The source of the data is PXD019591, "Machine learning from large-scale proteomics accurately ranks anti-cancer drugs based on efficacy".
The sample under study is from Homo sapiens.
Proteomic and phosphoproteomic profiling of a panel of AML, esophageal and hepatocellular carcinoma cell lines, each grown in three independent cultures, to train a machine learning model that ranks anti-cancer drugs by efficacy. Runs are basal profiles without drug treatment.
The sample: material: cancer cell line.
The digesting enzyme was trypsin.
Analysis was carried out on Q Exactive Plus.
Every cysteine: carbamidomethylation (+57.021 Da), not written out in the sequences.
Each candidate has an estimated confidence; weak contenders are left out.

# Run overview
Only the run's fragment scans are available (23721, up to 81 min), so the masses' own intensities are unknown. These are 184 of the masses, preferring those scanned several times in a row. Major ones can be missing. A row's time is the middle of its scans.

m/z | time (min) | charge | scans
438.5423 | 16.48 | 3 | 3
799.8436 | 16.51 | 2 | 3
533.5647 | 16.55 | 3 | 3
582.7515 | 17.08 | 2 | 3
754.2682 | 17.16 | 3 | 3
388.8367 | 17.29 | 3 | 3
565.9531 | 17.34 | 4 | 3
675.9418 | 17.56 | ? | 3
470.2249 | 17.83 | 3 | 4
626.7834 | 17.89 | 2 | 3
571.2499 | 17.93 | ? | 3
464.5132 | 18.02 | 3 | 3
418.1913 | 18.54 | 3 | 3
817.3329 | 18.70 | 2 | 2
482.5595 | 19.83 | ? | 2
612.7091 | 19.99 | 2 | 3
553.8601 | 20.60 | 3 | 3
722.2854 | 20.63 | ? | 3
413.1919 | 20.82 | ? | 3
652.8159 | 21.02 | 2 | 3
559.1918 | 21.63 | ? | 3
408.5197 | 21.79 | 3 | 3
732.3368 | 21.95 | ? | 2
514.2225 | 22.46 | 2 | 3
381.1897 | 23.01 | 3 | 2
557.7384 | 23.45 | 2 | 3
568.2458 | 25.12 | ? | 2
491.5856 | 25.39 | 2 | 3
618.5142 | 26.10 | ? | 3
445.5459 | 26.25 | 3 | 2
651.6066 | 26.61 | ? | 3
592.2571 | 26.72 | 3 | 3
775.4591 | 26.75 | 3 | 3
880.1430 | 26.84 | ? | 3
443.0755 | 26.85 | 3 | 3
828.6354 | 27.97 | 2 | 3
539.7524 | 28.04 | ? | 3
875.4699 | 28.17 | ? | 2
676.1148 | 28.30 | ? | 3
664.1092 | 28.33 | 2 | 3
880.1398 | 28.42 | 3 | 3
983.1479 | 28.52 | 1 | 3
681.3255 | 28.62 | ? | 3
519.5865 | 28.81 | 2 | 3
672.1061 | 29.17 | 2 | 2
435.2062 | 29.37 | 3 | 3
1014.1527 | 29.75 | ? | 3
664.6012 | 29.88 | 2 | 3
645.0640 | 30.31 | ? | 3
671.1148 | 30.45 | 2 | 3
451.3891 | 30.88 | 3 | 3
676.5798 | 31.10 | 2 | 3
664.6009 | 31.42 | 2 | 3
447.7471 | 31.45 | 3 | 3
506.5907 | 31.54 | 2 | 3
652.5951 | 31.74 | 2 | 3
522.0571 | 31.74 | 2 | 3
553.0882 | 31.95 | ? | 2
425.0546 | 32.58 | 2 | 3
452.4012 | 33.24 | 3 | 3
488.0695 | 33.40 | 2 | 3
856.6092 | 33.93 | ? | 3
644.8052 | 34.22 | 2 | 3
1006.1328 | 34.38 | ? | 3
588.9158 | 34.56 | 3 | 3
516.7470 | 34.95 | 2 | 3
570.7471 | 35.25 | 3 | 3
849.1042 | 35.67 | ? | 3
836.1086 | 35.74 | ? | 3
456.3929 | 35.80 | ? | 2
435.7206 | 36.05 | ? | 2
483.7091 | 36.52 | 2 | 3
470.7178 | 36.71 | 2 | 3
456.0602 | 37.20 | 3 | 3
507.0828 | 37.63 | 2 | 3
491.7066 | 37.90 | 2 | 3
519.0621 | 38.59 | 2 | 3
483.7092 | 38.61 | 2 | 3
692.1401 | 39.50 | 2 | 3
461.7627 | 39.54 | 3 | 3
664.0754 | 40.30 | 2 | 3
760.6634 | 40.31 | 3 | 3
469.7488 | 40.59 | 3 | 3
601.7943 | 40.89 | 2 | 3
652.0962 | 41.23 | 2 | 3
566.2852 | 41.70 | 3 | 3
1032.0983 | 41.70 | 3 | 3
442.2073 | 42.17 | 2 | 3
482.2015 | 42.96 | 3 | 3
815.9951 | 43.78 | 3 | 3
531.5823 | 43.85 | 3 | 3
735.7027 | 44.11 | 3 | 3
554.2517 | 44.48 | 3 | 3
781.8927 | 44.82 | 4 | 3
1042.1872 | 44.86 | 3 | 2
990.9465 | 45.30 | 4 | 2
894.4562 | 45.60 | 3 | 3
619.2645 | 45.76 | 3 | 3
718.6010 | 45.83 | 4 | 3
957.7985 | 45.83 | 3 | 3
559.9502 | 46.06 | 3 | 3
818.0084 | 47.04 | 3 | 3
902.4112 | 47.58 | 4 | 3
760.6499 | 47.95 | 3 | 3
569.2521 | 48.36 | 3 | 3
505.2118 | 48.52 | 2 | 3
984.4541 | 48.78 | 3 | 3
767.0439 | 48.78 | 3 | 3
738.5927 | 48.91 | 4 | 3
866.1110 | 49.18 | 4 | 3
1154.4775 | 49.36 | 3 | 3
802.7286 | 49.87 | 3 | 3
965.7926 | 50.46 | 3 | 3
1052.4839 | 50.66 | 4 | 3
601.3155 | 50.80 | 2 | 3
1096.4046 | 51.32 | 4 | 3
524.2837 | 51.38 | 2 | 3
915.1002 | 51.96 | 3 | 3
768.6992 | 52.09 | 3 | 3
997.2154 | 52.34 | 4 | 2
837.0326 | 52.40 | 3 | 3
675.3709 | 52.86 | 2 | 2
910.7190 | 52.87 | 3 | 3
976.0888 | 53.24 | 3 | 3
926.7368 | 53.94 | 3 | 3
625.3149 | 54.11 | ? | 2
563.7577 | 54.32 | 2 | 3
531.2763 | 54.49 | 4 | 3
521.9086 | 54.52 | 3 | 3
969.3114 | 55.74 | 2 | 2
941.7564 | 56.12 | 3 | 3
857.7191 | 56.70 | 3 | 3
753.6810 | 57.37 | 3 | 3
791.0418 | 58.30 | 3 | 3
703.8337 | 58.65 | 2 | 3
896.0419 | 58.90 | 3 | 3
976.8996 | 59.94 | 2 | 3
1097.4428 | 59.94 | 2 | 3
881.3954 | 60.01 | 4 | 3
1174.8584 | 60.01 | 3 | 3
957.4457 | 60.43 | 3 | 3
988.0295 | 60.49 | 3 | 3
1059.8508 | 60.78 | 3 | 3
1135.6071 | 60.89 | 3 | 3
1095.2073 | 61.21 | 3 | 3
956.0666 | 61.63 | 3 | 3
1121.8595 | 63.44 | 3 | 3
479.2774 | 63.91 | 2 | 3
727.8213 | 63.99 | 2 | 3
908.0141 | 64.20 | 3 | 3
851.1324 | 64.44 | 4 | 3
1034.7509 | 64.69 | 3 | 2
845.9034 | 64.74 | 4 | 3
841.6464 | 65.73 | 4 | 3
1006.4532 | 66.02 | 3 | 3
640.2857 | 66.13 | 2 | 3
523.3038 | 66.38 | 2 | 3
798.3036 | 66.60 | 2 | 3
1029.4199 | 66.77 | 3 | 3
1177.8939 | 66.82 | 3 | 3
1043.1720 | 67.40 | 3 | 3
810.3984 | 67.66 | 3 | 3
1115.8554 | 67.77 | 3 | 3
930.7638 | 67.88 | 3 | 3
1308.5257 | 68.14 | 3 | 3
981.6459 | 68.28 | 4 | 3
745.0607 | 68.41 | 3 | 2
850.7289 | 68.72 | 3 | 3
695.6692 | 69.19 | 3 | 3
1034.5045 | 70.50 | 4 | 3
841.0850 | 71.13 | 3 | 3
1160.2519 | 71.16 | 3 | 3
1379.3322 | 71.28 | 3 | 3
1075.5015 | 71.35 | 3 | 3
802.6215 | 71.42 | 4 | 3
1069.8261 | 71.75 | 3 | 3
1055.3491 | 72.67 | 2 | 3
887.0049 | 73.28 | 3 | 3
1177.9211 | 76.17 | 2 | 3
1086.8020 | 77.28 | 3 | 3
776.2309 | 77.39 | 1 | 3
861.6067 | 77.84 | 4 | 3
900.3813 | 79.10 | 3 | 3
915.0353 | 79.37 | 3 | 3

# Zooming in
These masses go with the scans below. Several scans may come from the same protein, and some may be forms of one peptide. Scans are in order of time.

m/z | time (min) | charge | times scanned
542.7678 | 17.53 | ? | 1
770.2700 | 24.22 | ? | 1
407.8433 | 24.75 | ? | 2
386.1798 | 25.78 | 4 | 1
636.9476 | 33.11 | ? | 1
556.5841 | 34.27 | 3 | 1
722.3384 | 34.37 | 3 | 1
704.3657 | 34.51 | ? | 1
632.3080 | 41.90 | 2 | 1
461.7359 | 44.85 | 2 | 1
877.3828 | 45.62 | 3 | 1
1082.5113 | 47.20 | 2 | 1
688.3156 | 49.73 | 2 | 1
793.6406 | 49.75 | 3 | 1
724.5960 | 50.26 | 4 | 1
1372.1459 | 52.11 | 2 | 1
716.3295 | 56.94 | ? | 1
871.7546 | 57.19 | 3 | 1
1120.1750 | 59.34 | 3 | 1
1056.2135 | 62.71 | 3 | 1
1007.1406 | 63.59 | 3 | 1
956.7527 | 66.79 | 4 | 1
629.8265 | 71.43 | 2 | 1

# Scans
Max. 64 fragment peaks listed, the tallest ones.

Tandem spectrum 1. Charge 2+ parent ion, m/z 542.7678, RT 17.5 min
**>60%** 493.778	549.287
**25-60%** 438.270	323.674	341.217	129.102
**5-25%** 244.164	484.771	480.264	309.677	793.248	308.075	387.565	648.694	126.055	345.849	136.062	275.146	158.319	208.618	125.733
Ranked matches: {"RVSHS(+79.97)PPPK": "98%"}
Source protein: Serine/arginine repetitive matrix protein 1 (SRRM1, Q8IYB3)
What each peak is: 244.16 y2; 341.22 y3; 438.27 y4; 480.26 b4; 129.10 y1-H2O; 549.29 b5-H3PO4; 275.15 b5-H3PO4^2+; 323.67 b6-H3PO4^2+; 493.78 precursor-H3PO4^2+

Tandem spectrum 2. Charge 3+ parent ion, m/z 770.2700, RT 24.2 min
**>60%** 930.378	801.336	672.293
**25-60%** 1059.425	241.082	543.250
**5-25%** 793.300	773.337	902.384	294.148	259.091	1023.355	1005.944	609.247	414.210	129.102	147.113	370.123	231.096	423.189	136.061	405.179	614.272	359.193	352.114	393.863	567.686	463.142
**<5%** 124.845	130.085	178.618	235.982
Ranked matches: {"RGAEEEEEEEDDDS(+79.97)GEEM(+15.99)K": "99%"}
Source protein: Dematin (DMTN, Q08495)
What each peak is: 147.11 y1; 294.15 y2; 423.19 y3; 609.25 y5; 414.21 b4; 543.25 b5; 672.29 b6; 801.34 b7; 930.38 b8; 1059.43 b9; 129.10 y1-H2O; 130.09 y1-NH3; 359.19 y3-CH4SO; 405.18 y3-H2O; 793.30 y7-H3PO4; 1023.36 y9-H3PO4; 773.34 a7; 902.38 a8; 231.10 int(EE-CO); 241.08 int(EE-H2O); 259.09 int(EE)

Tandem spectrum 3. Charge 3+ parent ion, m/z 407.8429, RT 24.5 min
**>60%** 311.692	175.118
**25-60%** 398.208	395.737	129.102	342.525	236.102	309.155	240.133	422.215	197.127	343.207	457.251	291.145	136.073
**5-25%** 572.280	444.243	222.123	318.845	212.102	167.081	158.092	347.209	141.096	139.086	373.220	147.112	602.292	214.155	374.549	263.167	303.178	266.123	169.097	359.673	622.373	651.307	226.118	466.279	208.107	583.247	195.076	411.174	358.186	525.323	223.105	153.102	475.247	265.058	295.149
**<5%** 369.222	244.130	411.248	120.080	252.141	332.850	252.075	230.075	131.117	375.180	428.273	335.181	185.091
Ranked matches: {"S(+79.97)PS(+79.97)PAPPPRR": "99%"}
Source protein: Serine/arginine repetitive matrix protein 1 (SRRM1, Q8IYB3)
What each peak is: 175.12 y1; 428.27 y3; 525.32 y4; 263.17 y4^2+; 622.37 y5; 311.69 y5^2+; 347.21 y6^2+; 395.74 y7^2+; 265.06 b2; 158.09 y1-NH3; 411.25 y3-NH3; 303.18 y5-NH3^2+; 167.08 b2-H3PO4; 375.18 precursor-H3PO4^3+

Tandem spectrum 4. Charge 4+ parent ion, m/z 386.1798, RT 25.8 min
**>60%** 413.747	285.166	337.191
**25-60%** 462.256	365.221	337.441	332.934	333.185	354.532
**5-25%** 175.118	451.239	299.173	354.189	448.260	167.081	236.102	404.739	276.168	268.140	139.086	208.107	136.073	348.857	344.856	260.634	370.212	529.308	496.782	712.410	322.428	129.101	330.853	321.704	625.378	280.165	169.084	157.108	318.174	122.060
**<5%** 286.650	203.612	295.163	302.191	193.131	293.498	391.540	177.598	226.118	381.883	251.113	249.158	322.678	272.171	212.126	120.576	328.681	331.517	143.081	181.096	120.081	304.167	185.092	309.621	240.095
Ranked matches: {"RQS(+79.97)PS(+79.97)PSTRPIR": "99%"}
Source protein: Serine/arginine repetitive matrix protein 1 (SRRM1, Q8IYB3)
What each peak is: 175.12 y1; 193.13 y3^2+; 321.70 y5^2+; 365.22 y6^2+; 413.75 y7^2+; 276.17 y7^3+; 285.17 b2; 157.11 y1-H2O; 625.38 y5-NH3; 712.41 y6-NH3; 404.74 y7-H2O^2+; 448.26 y8-H3PO4^2+; 496.78 y9-H3PO4^2+; 268.14 b2-NH3; 354.19 b3-H3PO4; 177.60 b3-H3PO4^2+; 451.24 b4-H3PO4; 309.62 b5-H3PO4^2+; 167.08 int(PS-H2O); 185.09 int(PS)

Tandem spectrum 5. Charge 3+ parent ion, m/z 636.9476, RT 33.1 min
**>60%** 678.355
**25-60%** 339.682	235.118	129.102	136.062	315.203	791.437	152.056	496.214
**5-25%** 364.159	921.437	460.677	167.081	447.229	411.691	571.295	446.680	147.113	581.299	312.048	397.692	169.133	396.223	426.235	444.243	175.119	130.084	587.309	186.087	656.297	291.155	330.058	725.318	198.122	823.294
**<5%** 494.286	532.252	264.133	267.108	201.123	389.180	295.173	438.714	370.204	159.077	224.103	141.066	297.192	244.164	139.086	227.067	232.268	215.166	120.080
Ranked matches: {"KHLEDT(+79.97)AY(+79.97)LVEKM(+15.99)R": "60%"}
Source protein: Clusterin-like protein 1 (CLUL1, Q15846), if the peptide is right
What each peak is: 175.12 y1; 678.36 y5; 339.68 y5^2+; 791.44 y6; 396.22 y6^2+

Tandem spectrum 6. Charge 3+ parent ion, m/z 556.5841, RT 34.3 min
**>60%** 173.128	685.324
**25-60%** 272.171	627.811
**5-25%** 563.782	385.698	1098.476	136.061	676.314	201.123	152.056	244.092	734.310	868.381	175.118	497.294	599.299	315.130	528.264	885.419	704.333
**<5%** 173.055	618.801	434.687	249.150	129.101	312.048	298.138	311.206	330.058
Ranked matches: {"SLDGAAAVDSADRS(+79.97)PR": "98%"}
Source protein: Protein 4.1 (EPB41, P11171)
What each peak is: 175.12 y1; 272.17 y2; 298.14 y4^2+; 434.69 y7^2+; 734.31 y14^2+; 201.12 b2; 497.29 y4-H3PO4; 249.15 y4-H3PO4^2+; 385.70 y7-H3PO4^2+; 885.42 y8-H3PO4; 528.26 y10-H3PO4^2+; 563.78 y11-H3PO4^2+; 599.30 y12-H3PO4^2+; 627.81 y13-H3PO4^2+; 685.32 y14-H3PO4^2+; 173.13 a2; 173.06 int(DG); 244.09 int(DGA); 315.13 int(DGAA)

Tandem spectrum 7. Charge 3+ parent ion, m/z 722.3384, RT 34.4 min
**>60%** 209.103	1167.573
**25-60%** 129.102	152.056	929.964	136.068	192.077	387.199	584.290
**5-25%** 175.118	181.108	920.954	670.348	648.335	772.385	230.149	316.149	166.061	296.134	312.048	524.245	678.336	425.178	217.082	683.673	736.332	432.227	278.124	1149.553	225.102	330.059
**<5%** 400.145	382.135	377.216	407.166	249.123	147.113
Ranked matches: {"AHSEVFTKPSGQQTLS(+79.97)PDR": "90%", "AHSEVFTKPSGQQT(+79.97)LSPDR": "10%"}
The doubt is over which residue is modified.
Source protein: Zinc finger protein 40 (HIVEP1, P15822)
What each peak is (best match): 175.12 y1; 387.20 y3; 209.10 b2; 296.13 b3; 425.18 b4; 524.25 b5; 670.35 y6-H3PO4; 1167.57 y11-H3PO4; 584.29 y11-H3PO4^2+; 648.34 y12-H3PO4^2+; 772.39 y14-H3PO4^2+; 929.96 y17-H3PO4^2+; 278.12 b3-H2O; 407.17 b4-H2O; 181.11 a2; 217.08 int(SE); 230.15 int(TK); 249.12 int(FT); 316.15 int(SEV); 377.22 int(FTK); 382.14 int(TLS(+79.97))

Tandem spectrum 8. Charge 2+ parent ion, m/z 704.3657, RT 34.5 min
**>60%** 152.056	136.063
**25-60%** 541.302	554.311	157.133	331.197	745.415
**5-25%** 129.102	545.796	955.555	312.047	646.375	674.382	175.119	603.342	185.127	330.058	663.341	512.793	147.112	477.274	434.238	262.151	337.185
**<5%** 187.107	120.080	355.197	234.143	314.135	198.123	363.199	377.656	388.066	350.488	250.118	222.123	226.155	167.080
Ranked matches: {"AITS(+79.97)PLAAGSKPSK": "95%"}
Source protein: HMG domain-containing protein 4 (HMGXB4, Q9UGU5)
What each peak is: 147.11 y1; 234.14 y2; 331.20 y3; 603.34 y6; 674.38 y7; 745.42 y8; 955.56 y10; 185.13 b2; 129.10 y1-H2O; 512.79 y11-H3PO4^2+; 355.20 b4-H3PO4; 157.13 a2

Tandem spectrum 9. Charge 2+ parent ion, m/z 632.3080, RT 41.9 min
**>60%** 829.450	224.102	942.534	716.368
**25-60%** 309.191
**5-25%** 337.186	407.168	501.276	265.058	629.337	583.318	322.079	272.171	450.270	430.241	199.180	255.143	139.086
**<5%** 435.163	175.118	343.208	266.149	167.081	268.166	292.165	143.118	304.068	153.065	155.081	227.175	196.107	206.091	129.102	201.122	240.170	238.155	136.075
Ranked matches: {"S(+79.97)PGIISQASAPR": "99%"}
Source protein: Dematin (DMTN, Q08495)
What each peak is: 175.12 y1; 272.17 y2; 343.21 y3; 430.24 y4; 501.28 y5; 629.34 y6; 716.37 y7; 829.45 y8; 942.53 y9; 265.06 b2; 322.08 b3; 435.16 b4; 255.14 y2-NH3; 167.08 b2-H3PO4; 224.10 b3-H3PO4; 304.07 b3-H2O; 337.19 b4-H3PO4; 450.27 b5-H3PO4; 407.17 a4; 583.32 precursor-H3PO4^2+; 155.08 int(PG); 199.18 int(II-CO); 201.12 int(IS); 227.18 int(II); 268.17 int(PGI)

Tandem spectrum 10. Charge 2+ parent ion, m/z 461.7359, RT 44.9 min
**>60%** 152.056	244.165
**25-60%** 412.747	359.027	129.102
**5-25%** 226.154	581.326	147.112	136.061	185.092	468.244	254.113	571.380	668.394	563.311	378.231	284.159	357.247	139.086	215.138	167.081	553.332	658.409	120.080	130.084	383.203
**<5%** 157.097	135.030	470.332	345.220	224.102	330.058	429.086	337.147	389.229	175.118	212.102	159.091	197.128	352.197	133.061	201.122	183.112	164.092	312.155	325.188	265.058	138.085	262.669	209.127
Ranked matches: {"S(+79.97)PSTLLPK": "99%"}
Source protein: Microtubule-associated protein 4 (MAP4, P27816)
What each peak is: 147.11 y1; 244.17 y2; 357.25 y3; 470.33 y4; 571.38 y5; 658.41 y6; 378.23 y7^2+; 265.06 b2; 129.10 y1-H2O; 130.08 y1-NH3; 226.15 y2-H2O; 167.08 b2-H3PO4; 254.11 b3-H3PO4; 468.24 b5-H3PO4; 581.33 b6-H3PO4; 412.75 precursor-H3PO4^2+; 157.10 int(PS-CO); 185.09 int(PS); 197.13 int(TL-H2O); 215.14 int(TL)

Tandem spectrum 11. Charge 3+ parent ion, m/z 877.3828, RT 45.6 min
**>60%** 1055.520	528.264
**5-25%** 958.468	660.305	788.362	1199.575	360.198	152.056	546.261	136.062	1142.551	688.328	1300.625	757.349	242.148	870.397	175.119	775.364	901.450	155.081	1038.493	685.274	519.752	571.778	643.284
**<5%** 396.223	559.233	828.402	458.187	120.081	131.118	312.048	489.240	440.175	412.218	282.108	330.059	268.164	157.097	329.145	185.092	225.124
Ranked matches: {"LQSTEFSPS(+79.97)GSETGSPGLQNGEGQR": "30%", "LQSTEFSPSGS(+79.97)ETGSPGLQNGEGQR": "25%", "LQSTEFS(+79.97)PSGSETGSPGLQNGEGQR": "20%", "LQS(+79.97)TEFSPSGSETGSPGLQNGEGQR": "10%"}
The doubt is over which residue is modified.
Source protein: Dematin (DMTN, Q08495)
What each peak is (best match): 175.12 y1; 360.20 y3; 489.24 y4; 546.26 y5; 660.31 y6; 788.36 y7; 901.45 y8; 958.47 y9; 1055.52 y10; 528.26 y10^2+; 1142.55 y11; 571.78 y11^2+; 1199.58 y12; 1300.63 y13; 242.15 b2; 643.28 y6-NH3; 1038.49 y10-NH3; 519.75 y10-NH3^2+; 870.40 y18-H3PO4^2+; 225.12 b2-NH3; 412.22 b4-H2O; 688.33 b6-H2O; 775.36 b7-H2O; 155.08 int(PG); 157.10 int(SP-CO); 185.09 int(SP); 268.16 int(PGL); 396.22 int(PGLQ); 120.08 imm. F

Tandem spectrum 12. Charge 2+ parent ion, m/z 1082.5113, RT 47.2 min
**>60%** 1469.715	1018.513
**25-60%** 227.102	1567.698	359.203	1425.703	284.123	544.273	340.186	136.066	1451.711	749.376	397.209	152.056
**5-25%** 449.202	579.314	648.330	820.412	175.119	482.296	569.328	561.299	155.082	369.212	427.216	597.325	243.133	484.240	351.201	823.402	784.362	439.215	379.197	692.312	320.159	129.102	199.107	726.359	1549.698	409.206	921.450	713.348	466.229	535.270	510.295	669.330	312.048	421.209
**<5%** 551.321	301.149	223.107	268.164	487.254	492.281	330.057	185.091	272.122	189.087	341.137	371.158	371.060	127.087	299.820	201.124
Ranked matches: {"LGPELSPSPTS(+79.97)PTATSTTPSR": "95%"}
Source protein: mRNA decay activator protein ZFP36 (ZFP36, P26651)
What each peak is: 175.12 y1; 359.20 y3; 561.30 y5; 648.33 y6; 749.38 y7; 820.41 y8; 921.45 y9; 1018.51 y10; 692.31 y13^2+; 1567.70 y15; 784.36 y15^2+; 268.16 b3; 397.21 b4; 510.30 b5; 597.33 b6; 544.27 y5-NH3; 1469.72 y15-H3PO4; 1549.70 y15-H2O; 379.20 b4-H2O; 492.28 b5-H2O; 579.31 b6-H2O; 369.21 a4; 482.30 a5; 569.33 a6; 127.09 int(GP-CO); 155.08 int(GP); 185.09 int(SP); 189.09 int(TS); 199.11 int(PT); 201.12 int(LS); 227.10 int(PE); 243.13 int(EL); 272.12 int(SPS); 284.12 int(GPE); 340.19 int(PEL); 427.22 int(PELS)

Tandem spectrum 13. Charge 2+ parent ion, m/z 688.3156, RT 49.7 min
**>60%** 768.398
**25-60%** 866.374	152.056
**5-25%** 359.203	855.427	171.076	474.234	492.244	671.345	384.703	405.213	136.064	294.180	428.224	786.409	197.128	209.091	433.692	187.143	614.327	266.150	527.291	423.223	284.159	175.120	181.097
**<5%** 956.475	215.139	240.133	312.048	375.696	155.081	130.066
Ranked matches: {"(-17.03)-QPLTSPGSVS(+79.97)PSR": "98%"}
Source protein: Dematin (DMTN, Q08495)
What each peak is: 175.12 y1; 359.20 y3; 866.37 y8; 433.69 y8^2+; 209.09 b2; 423.22 b4; 428.22 y4-H3PO4; 527.29 y5-H3PO4; 614.33 y6-H3PO4; 671.35 y7-H3PO4; 768.40 y8-H3PO4; 384.70 y8-H3PO4^2+; 855.43 y9-H3PO4; 956.48 y10-H3PO4; 405.21 b4-H2O; 492.24 b5-H2O; 181.10 a2; 294.18 a3; 155.08 int(PG); 187.14 int(LT-CO); 197.13 int(LT-H2O); 215.14 int(LT)

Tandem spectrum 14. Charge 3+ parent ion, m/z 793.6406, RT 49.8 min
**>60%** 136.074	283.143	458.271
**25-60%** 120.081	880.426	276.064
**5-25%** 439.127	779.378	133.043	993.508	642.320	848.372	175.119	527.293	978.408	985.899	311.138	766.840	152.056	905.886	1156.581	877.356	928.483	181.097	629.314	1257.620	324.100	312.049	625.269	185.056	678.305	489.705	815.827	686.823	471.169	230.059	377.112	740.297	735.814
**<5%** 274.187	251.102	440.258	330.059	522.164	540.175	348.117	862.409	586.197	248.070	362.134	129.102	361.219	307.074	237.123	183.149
Ranked matches: {"FYCDYCDTYLTHDS(+79.97)PSVR": "99%"}
Source protein: U1 small nuclear ribonucleoprotein C (SNRPC, P09234)
What each peak is: 175.12 y1; 274.19 y2; 361.22 y3; 458.27 y4; 625.27 y5; 740.30 y6; 877.36 y7; 978.41 y8; 489.71 y8^2+; 678.31 y11^2+; 735.81 y12^2+; 815.83 y13^2+; 311.14 b2; 471.17 b3; 586.20 b4; 440.26 y4-H2O; 527.29 y5-H3PO4; 642.32 y6-H3PO4; 779.38 y7-H3PO4; 880.43 y8-H3PO4; 993.51 y9-H3PO4; 1156.58 y10-H3PO4; 1257.62 y11-H3PO4; 629.31 y11-H3PO4^2+; 686.82 y12-H3PO4^2+; 766.84 y13-H3PO4^2+; 848.37 y14-H3PO4^2+; 905.89 y15-H3PO4^2+; 985.90 y16-H3PO4^2+; 283.14 a2; 248.07 int(CD-CO); 276.06 int(CD); 324.10 int(YC); 377.11 int(CDT); 439.13 int(YCD); 540.18 int(YCDT); 120.08 imm. F; 133.04 imm. C(cam); 136.07 imm. Y

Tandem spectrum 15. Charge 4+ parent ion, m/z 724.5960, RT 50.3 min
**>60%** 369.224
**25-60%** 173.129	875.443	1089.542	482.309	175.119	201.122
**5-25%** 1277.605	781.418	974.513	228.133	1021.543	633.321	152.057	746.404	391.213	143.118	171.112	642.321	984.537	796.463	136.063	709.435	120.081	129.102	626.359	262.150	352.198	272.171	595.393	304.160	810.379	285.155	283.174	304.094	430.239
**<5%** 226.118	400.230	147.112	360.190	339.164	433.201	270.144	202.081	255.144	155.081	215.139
Ranked matches: {"TVSS(+79.97)PPTS(+79.97)PRPGSAATVSASTSNIIPPR": "20%", "TVSS(+79.97)PPTSPRPGSAATVS(+79.97)ASTSNIIPPR": "10%", "TVSS(+79.97)PPTSPRPGS(+79.97)AATVSASTSNIIPPR": "10%", "TVS(+79.97)S(+79.97)PPTSPRPGSAATVSASTSNIIPPR": "5%"}
The doubt is over which residue is modified.
Source protein: Signal recognition particle subunit SRP72 (SRP72, O76094), if the peptide is right
What each peak is (best match): 175.12 y1; 272.17 y2; 369.22 y3; 482.31 y4; 595.39 y5; 709.44 y6; 796.46 y7; 984.54 y9; 201.12 b2; 255.14 y2-NH3; 352.20 y3-NH3; 270.14 b3-H2O; 173.13 a2; 155.08 int(PG); 202.08 int(SN); 228.13 int(NI)

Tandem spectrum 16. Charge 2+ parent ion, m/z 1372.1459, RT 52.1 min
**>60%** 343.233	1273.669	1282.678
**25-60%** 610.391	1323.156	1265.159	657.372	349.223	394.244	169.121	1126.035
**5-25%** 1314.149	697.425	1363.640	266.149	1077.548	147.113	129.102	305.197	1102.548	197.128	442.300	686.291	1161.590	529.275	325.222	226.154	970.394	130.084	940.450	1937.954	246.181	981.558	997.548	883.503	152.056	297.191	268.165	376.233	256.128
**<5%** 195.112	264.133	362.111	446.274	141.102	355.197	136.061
Ranked matches: {"KPPAPPS(+79.97)PVQSQS(+79.97)PSTNWSPAVPVK": "75%", "KPPAPPS(+79.97)PVQS(+79.97)QSPSTNWSPAVPVK": "20%"}
The doubt is over which residue is modified.
Source protein: Serine/arginine repetitive matrix protein 1 (SRRM1, Q8IYB3)
What each peak is (best match): 147.11 y1; 246.18 y2; 343.23 y3; 442.30 y4; 610.39 y6; 697.43 y7; 883.50 y8; 997.55 y9; 1282.68 y12; 226.15 b2; 394.24 b4; 129.10 y1-H2O; 325.22 y3-H2O; 305.20 b3-H2O; 376.23 b4-H2O; 657.37 b7-H3PO4; 981.56 b10-H3PO4; 1323.16 precursor-H3PO4^2+; 1363.64 precursor-NH3^2+; 195.11 int(PP); 197.13 int(PV); 256.13 int(SPA); 266.15 int(PPA); 268.17 int(PAV); 355.20 int(SPAV); 362.11 int(PPS(+79.97)); 686.29 int(PPS(+79.97)PVQ)

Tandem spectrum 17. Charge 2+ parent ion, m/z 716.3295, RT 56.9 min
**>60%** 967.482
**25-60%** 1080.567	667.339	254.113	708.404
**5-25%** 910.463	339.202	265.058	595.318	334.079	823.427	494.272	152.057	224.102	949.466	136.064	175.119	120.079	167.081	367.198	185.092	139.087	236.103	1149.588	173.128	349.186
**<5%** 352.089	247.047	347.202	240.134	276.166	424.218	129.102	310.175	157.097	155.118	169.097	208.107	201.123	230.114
Ranked matches: {"S(+79.97)PSLGSDLTFATR": "90%", "SPS(+79.97)LGSDLTFATR": "10%"}
The doubt is over which residue is modified.
Source protein: Beta-2-syntrophin (SNTB2, Q13425)
What each peak is (best match): 175.12 y1; 276.17 y2; 347.20 y3; 494.27 y4; 595.32 y5; 708.40 y6; 823.43 y7; 910.46 y8; 967.48 y9; 1080.57 y10; 265.06 b2; 352.09 b3; 949.47 y9-H2O; 1149.59 y11-H2O; 167.08 b2-H3PO4; 247.05 b2-H2O; 254.11 b3-H3PO4; 334.08 b3-H2O; 367.20 b4-H3PO4; 424.22 b5-H3PO4; 667.34 precursor-H3PO4^2+; 157.10 int(PS-CO); 173.13 int(SL-CO); 185.09 int(PS); 201.12 int(SL); 120.08 imm. F

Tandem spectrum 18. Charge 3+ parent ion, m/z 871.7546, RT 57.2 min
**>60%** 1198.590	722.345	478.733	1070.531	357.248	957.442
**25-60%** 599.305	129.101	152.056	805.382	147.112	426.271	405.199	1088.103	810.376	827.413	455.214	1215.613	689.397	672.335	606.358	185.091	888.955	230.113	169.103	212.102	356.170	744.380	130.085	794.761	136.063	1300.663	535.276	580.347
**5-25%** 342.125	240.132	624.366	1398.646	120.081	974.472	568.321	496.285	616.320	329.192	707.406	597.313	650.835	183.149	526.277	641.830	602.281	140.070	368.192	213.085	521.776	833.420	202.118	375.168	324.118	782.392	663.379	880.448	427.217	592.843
Ranked matches: {"QTELFAHFIQPAAQKT(+79.97)PTS(+79.97)PLK": "90%"}
Source protein: SWI/SNF-related matrix-associated actin-dependent regulator of chromatin subfamily A member 5 (SMARCA5, O60264)
What each peak is: 147.11 y1; 357.25 y3; 722.35 y6; 1398.65 y12; 230.11 b2; 974.47 b8; 1215.61 b10; 129.10 y1-H2O; 130.09 y1-NH3; 426.27 y4-H3PO4; 624.37 y6-H3PO4; 805.38 y7-H3PO4; 1300.66 y12-H3PO4; 650.84 y12-H3PO4^2+; 212.10 b2-H2O; 213.09 b2-NH3; 342.13 b3-NH3; 455.21 b4-NH3; 602.28 b5-NH3; 672.34 b6-H2O; 810.38 b7-NH3; 405.20 b7-H2O^2+; 957.44 b8-NH3; 478.73 b8-H2O^2+; 1070.53 b9-NH3; 535.28 b9-H2O^2+; 1198.59 b10-NH3; 599.31 b10-H2O^2+; 202.12 a2; 240.13 int(PAA); 356.17 int(FAH); 368.19 int(QPAA); 496.29 int(PAAQK); 526.28 int(HFIQ); 120.08 imm. F

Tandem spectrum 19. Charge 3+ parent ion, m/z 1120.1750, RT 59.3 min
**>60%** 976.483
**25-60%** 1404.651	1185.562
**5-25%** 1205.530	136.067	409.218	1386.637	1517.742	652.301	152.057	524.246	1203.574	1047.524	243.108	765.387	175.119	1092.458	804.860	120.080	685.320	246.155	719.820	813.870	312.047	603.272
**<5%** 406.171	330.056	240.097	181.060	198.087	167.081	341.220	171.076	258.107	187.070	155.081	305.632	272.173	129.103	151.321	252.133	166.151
Ranked matches: {"QNPTVGSHCAGLFSTSVLGGSSS(+79.97)APNLQDYAR": "40%", "QNPTVGSHCAGLFSTSVLGGSS(+79.97)SAPNLQDYAR": "35%", "QNPTVGSHCAGLFSTSVLGGS(+79.97)SSAPNLQDYAR": "10%"}
The doubt is over which residue is modified.
Source protein: Inositol hexakisphosphate and diphosphoinositol-pentakisphosphate kinase 2 (PPIP5K2, O43314)
What each peak is (best match): 175.12 y1; 246.16 y2; 409.22 y3; 524.25 y4; 652.30 y5; 765.39 y6; 976.48 y8; 1047.52 y9; 243.11 b2; 685.32 b13^2+; 1203.57 y11-H3PO4; 1404.65 y14-H3PO4; 1517.74 y15-H3PO4; 1092.46 b11-NH3; 1205.53 b12-NH3; 603.27 b12-NH3^2+; 813.87 b16-H2O^2+; 120.08 imm. F

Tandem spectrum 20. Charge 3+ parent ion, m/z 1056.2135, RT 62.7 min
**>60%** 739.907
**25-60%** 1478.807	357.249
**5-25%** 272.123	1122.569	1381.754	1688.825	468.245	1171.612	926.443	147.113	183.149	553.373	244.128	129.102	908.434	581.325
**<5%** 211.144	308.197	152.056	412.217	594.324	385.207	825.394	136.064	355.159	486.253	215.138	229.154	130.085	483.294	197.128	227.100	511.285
Ranked matches: {"DGVLTLANNVT(+79.97)PAKDVPPLSETEATPVPIK": "90%"}
Source protein: Microtubule-associated protein 4 (MAP4, P27816)
What each peak is: 147.11 y1; 357.25 y3; 553.37 y5; 1171.61 y11; 1381.75 y13; 1478.81 y14; 739.91 y14^2+; 272.12 b3; 385.21 b4; 486.25 b5; 1688.83 b16; 129.10 y1-H2O; 130.09 y1-NH3; 468.25 b5-H2O; 581.33 b6-H2O; 244.13 a3; 183.15 int(PL-CO); 197.13 int(VP); 211.14 int(PL); 215.14 int(LT); 308.20 int(PPL); 412.22 int(PAKD); 511.29 int(PAKDV)

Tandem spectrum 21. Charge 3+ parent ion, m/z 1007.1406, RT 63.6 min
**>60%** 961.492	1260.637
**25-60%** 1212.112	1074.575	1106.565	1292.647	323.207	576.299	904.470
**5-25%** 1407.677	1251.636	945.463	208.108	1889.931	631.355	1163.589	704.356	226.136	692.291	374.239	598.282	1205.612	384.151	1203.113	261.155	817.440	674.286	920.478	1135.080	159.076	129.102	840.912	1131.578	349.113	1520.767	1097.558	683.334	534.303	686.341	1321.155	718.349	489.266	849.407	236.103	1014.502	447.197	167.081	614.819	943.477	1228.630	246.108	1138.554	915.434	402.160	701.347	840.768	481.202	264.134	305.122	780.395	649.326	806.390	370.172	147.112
Ranked matches: {"TGSSS(+79.97)PPGGPPKPGSQLDSMLGSLQSDLNK": "70%", "TGSS(+79.97)SPPGGPPKPGSQLDSMLGSLQSDLNK": "25%"}
The doubt is over which residue is modified.
Source protein: Paxillin (PXN, P49023)
What each peak is (best match): 147.11 y1; 261.16 y2; 374.24 y3; 489.27 y4; 576.30 y5; 704.36 y6; 817.44 y7; 904.47 y8; 961.49 y9; 1074.58 y10; 1205.61 y11; 1292.65 y12; 1407.68 y13; 1520.77 y14; 1889.93 y18; 945.46 y18^2+; 1106.57 y21^2+; 1135.08 y22^2+; 1163.59 y23^2+; 1212.11 y24^2+; 1260.64 y25^2+; 159.08 b2; 246.11 b3; 129.10 y1-H2O; 686.34 y6-H2O; 943.48 y9-H2O; 1097.56 y21-H2O^2+; 1203.11 y24-H2O^2+; 1251.64 y25-H2O^2+; 402.16 b5-H3PO4; 701.35 b16-H3PO4^2+; 323.21 int(PPK); 370.17 int(PGSQ); 534.30 int(PGGPPK); 598.28 int(PGSQLD)

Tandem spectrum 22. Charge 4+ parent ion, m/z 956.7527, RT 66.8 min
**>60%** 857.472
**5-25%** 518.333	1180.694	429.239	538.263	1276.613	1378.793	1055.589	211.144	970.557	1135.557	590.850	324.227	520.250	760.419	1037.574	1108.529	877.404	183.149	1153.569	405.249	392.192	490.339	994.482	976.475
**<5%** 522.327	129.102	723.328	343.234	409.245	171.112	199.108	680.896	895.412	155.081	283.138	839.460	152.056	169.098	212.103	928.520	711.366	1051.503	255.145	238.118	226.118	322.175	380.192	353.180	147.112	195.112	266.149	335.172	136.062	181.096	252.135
Ranked matches: no peptide assigned

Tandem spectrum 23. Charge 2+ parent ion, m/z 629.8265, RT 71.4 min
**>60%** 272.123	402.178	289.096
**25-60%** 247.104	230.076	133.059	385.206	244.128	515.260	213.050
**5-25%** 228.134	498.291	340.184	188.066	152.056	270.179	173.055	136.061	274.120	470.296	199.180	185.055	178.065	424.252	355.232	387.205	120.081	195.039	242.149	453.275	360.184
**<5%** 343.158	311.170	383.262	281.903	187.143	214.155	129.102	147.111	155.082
Ranked matches: {"DGVLLCQLLNN": "99%"}
Source protein: Proto-oncogene vav (VAV1, P15498) (or a close relative)
What each peak is: 133.06 y1; 247.10 y2; 360.18 y3; 173.06 b2; 272.12 b3; 385.21 b4; 498.29 b5; 230.08 y2-NH3; 343.16 y3-NH3; 244.13 a3; 470.30 a5; 214.16 int(QL-CO); 228.13 int(LN); 242.15 int(QL); 270.18 int(GVL); 274.12 int(LC); 289.10 int(CQ); 355.23 int(QLL); 383.26 int(GVLL); 387.21 int(LLC); 402.18 int(LCQ); 515.26 int(LLCQ)

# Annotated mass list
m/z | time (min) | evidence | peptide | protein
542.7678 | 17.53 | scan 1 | RVSHS(+79.97)PPPK | SRRM1
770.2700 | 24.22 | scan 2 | RGAEEEEEEEDDDS(+79.97)GEEM(+15.99)K | DMTN
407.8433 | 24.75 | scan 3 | S(+79.97)PS(+79.97)PAPPPRR | SRRM1
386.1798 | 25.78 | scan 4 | RQS(+79.97)PS(+79.97)PSTRPIR | SRRM1
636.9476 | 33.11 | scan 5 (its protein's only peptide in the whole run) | KHLEDT(+79.97)AY(+79.97)LVEKM(+15.99)R (uncertain) | CLUL1, if the peptide is right (rests on one peptide)
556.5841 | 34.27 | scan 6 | SLDGAAAVDSADRS(+79.97)PR | EPB41
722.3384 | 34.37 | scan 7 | AHSEVFTKPSGQQTLS(+79.97)PDR (site uncertain) | HIVEP1
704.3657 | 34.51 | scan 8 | AITS(+79.97)PLAAGSKPSK | HMGXB4
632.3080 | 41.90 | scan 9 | S(+79.97)PGIISQASAPR | DMTN
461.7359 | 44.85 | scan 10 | S(+79.97)PSTLLPK | MAP4
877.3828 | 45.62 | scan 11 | LQSTEFSPS(+79.97)GSETGSPGLQNGEGQR (site uncertain) | DMTN
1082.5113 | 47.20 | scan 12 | LGPELSPSPTS(+79.97)PTATSTTPSR | ZFP36
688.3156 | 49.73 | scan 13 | (-17.03)-QPLTSPGSVS(+79.97)PSR | DMTN
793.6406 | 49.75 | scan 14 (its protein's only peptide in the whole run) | FYCDYCDTYLTHDS(+79.97)PSVR | SNRPC (rests on one peptide)
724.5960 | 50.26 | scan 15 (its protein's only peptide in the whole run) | TVSS(+79.97)PPTS(+79.97)PRPGSAATVSASTSNIIPPR (only a guess) | SRP72, if the peptide is right (rests on one peptide)
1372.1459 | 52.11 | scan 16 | KPPAPPS(+79.97)PVQSQS(+79.97)PSTNWSPAVPVK (site uncertain) | SRRM1
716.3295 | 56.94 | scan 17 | S(+79.97)PSLGSDLTFATR (site uncertain) | SNTB2
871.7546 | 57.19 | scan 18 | QTELFAHFIQPAAQKT(+79.97)PTS(+79.97)PLK | SMARCA5
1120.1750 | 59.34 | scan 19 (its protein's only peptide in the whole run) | QNPTVGSHCAGLFSTSVLGGSSS(+79.97)APNLQDYAR (site uncertain) | PPIP5K2 (rests on one peptide)
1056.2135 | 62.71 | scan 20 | DGVLTLANNVT(+79.97)PAKDVPPLSETEATPVPIK | MAP4
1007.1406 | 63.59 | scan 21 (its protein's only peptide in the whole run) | TGSSS(+79.97)PPGGPPKPGSQLDSMLGSLQSDLNK (site uncertain) | PXN (rests on one peptide)
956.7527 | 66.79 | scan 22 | unknown | -
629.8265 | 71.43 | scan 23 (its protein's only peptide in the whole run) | DGVLLCQLLNN | VAV1 (or a close relative) (rests on one peptide)

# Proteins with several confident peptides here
- Scans 1, 3, 4 and 16: 4 peptides of Serine/arginine repetitive matrix protein 1 (SRRM1, Q8IYB3). These scans cover residues 560-569, 634-642, 711-722 and 763-787 of its 904 residues.
- Scans 2, 9, 11 and 13: 4 peptides of Dematin (DMTN, Q08495). These scans cover residues 7-19, 105-116, 213-231 and 301-325 of its 405 residues.
- Scans 10 and 20: 2 peptides of Microtubule-associated protein 4 (MAP4, P27816). These scans cover residues 561-590 and 825-832 of its 1152 residues.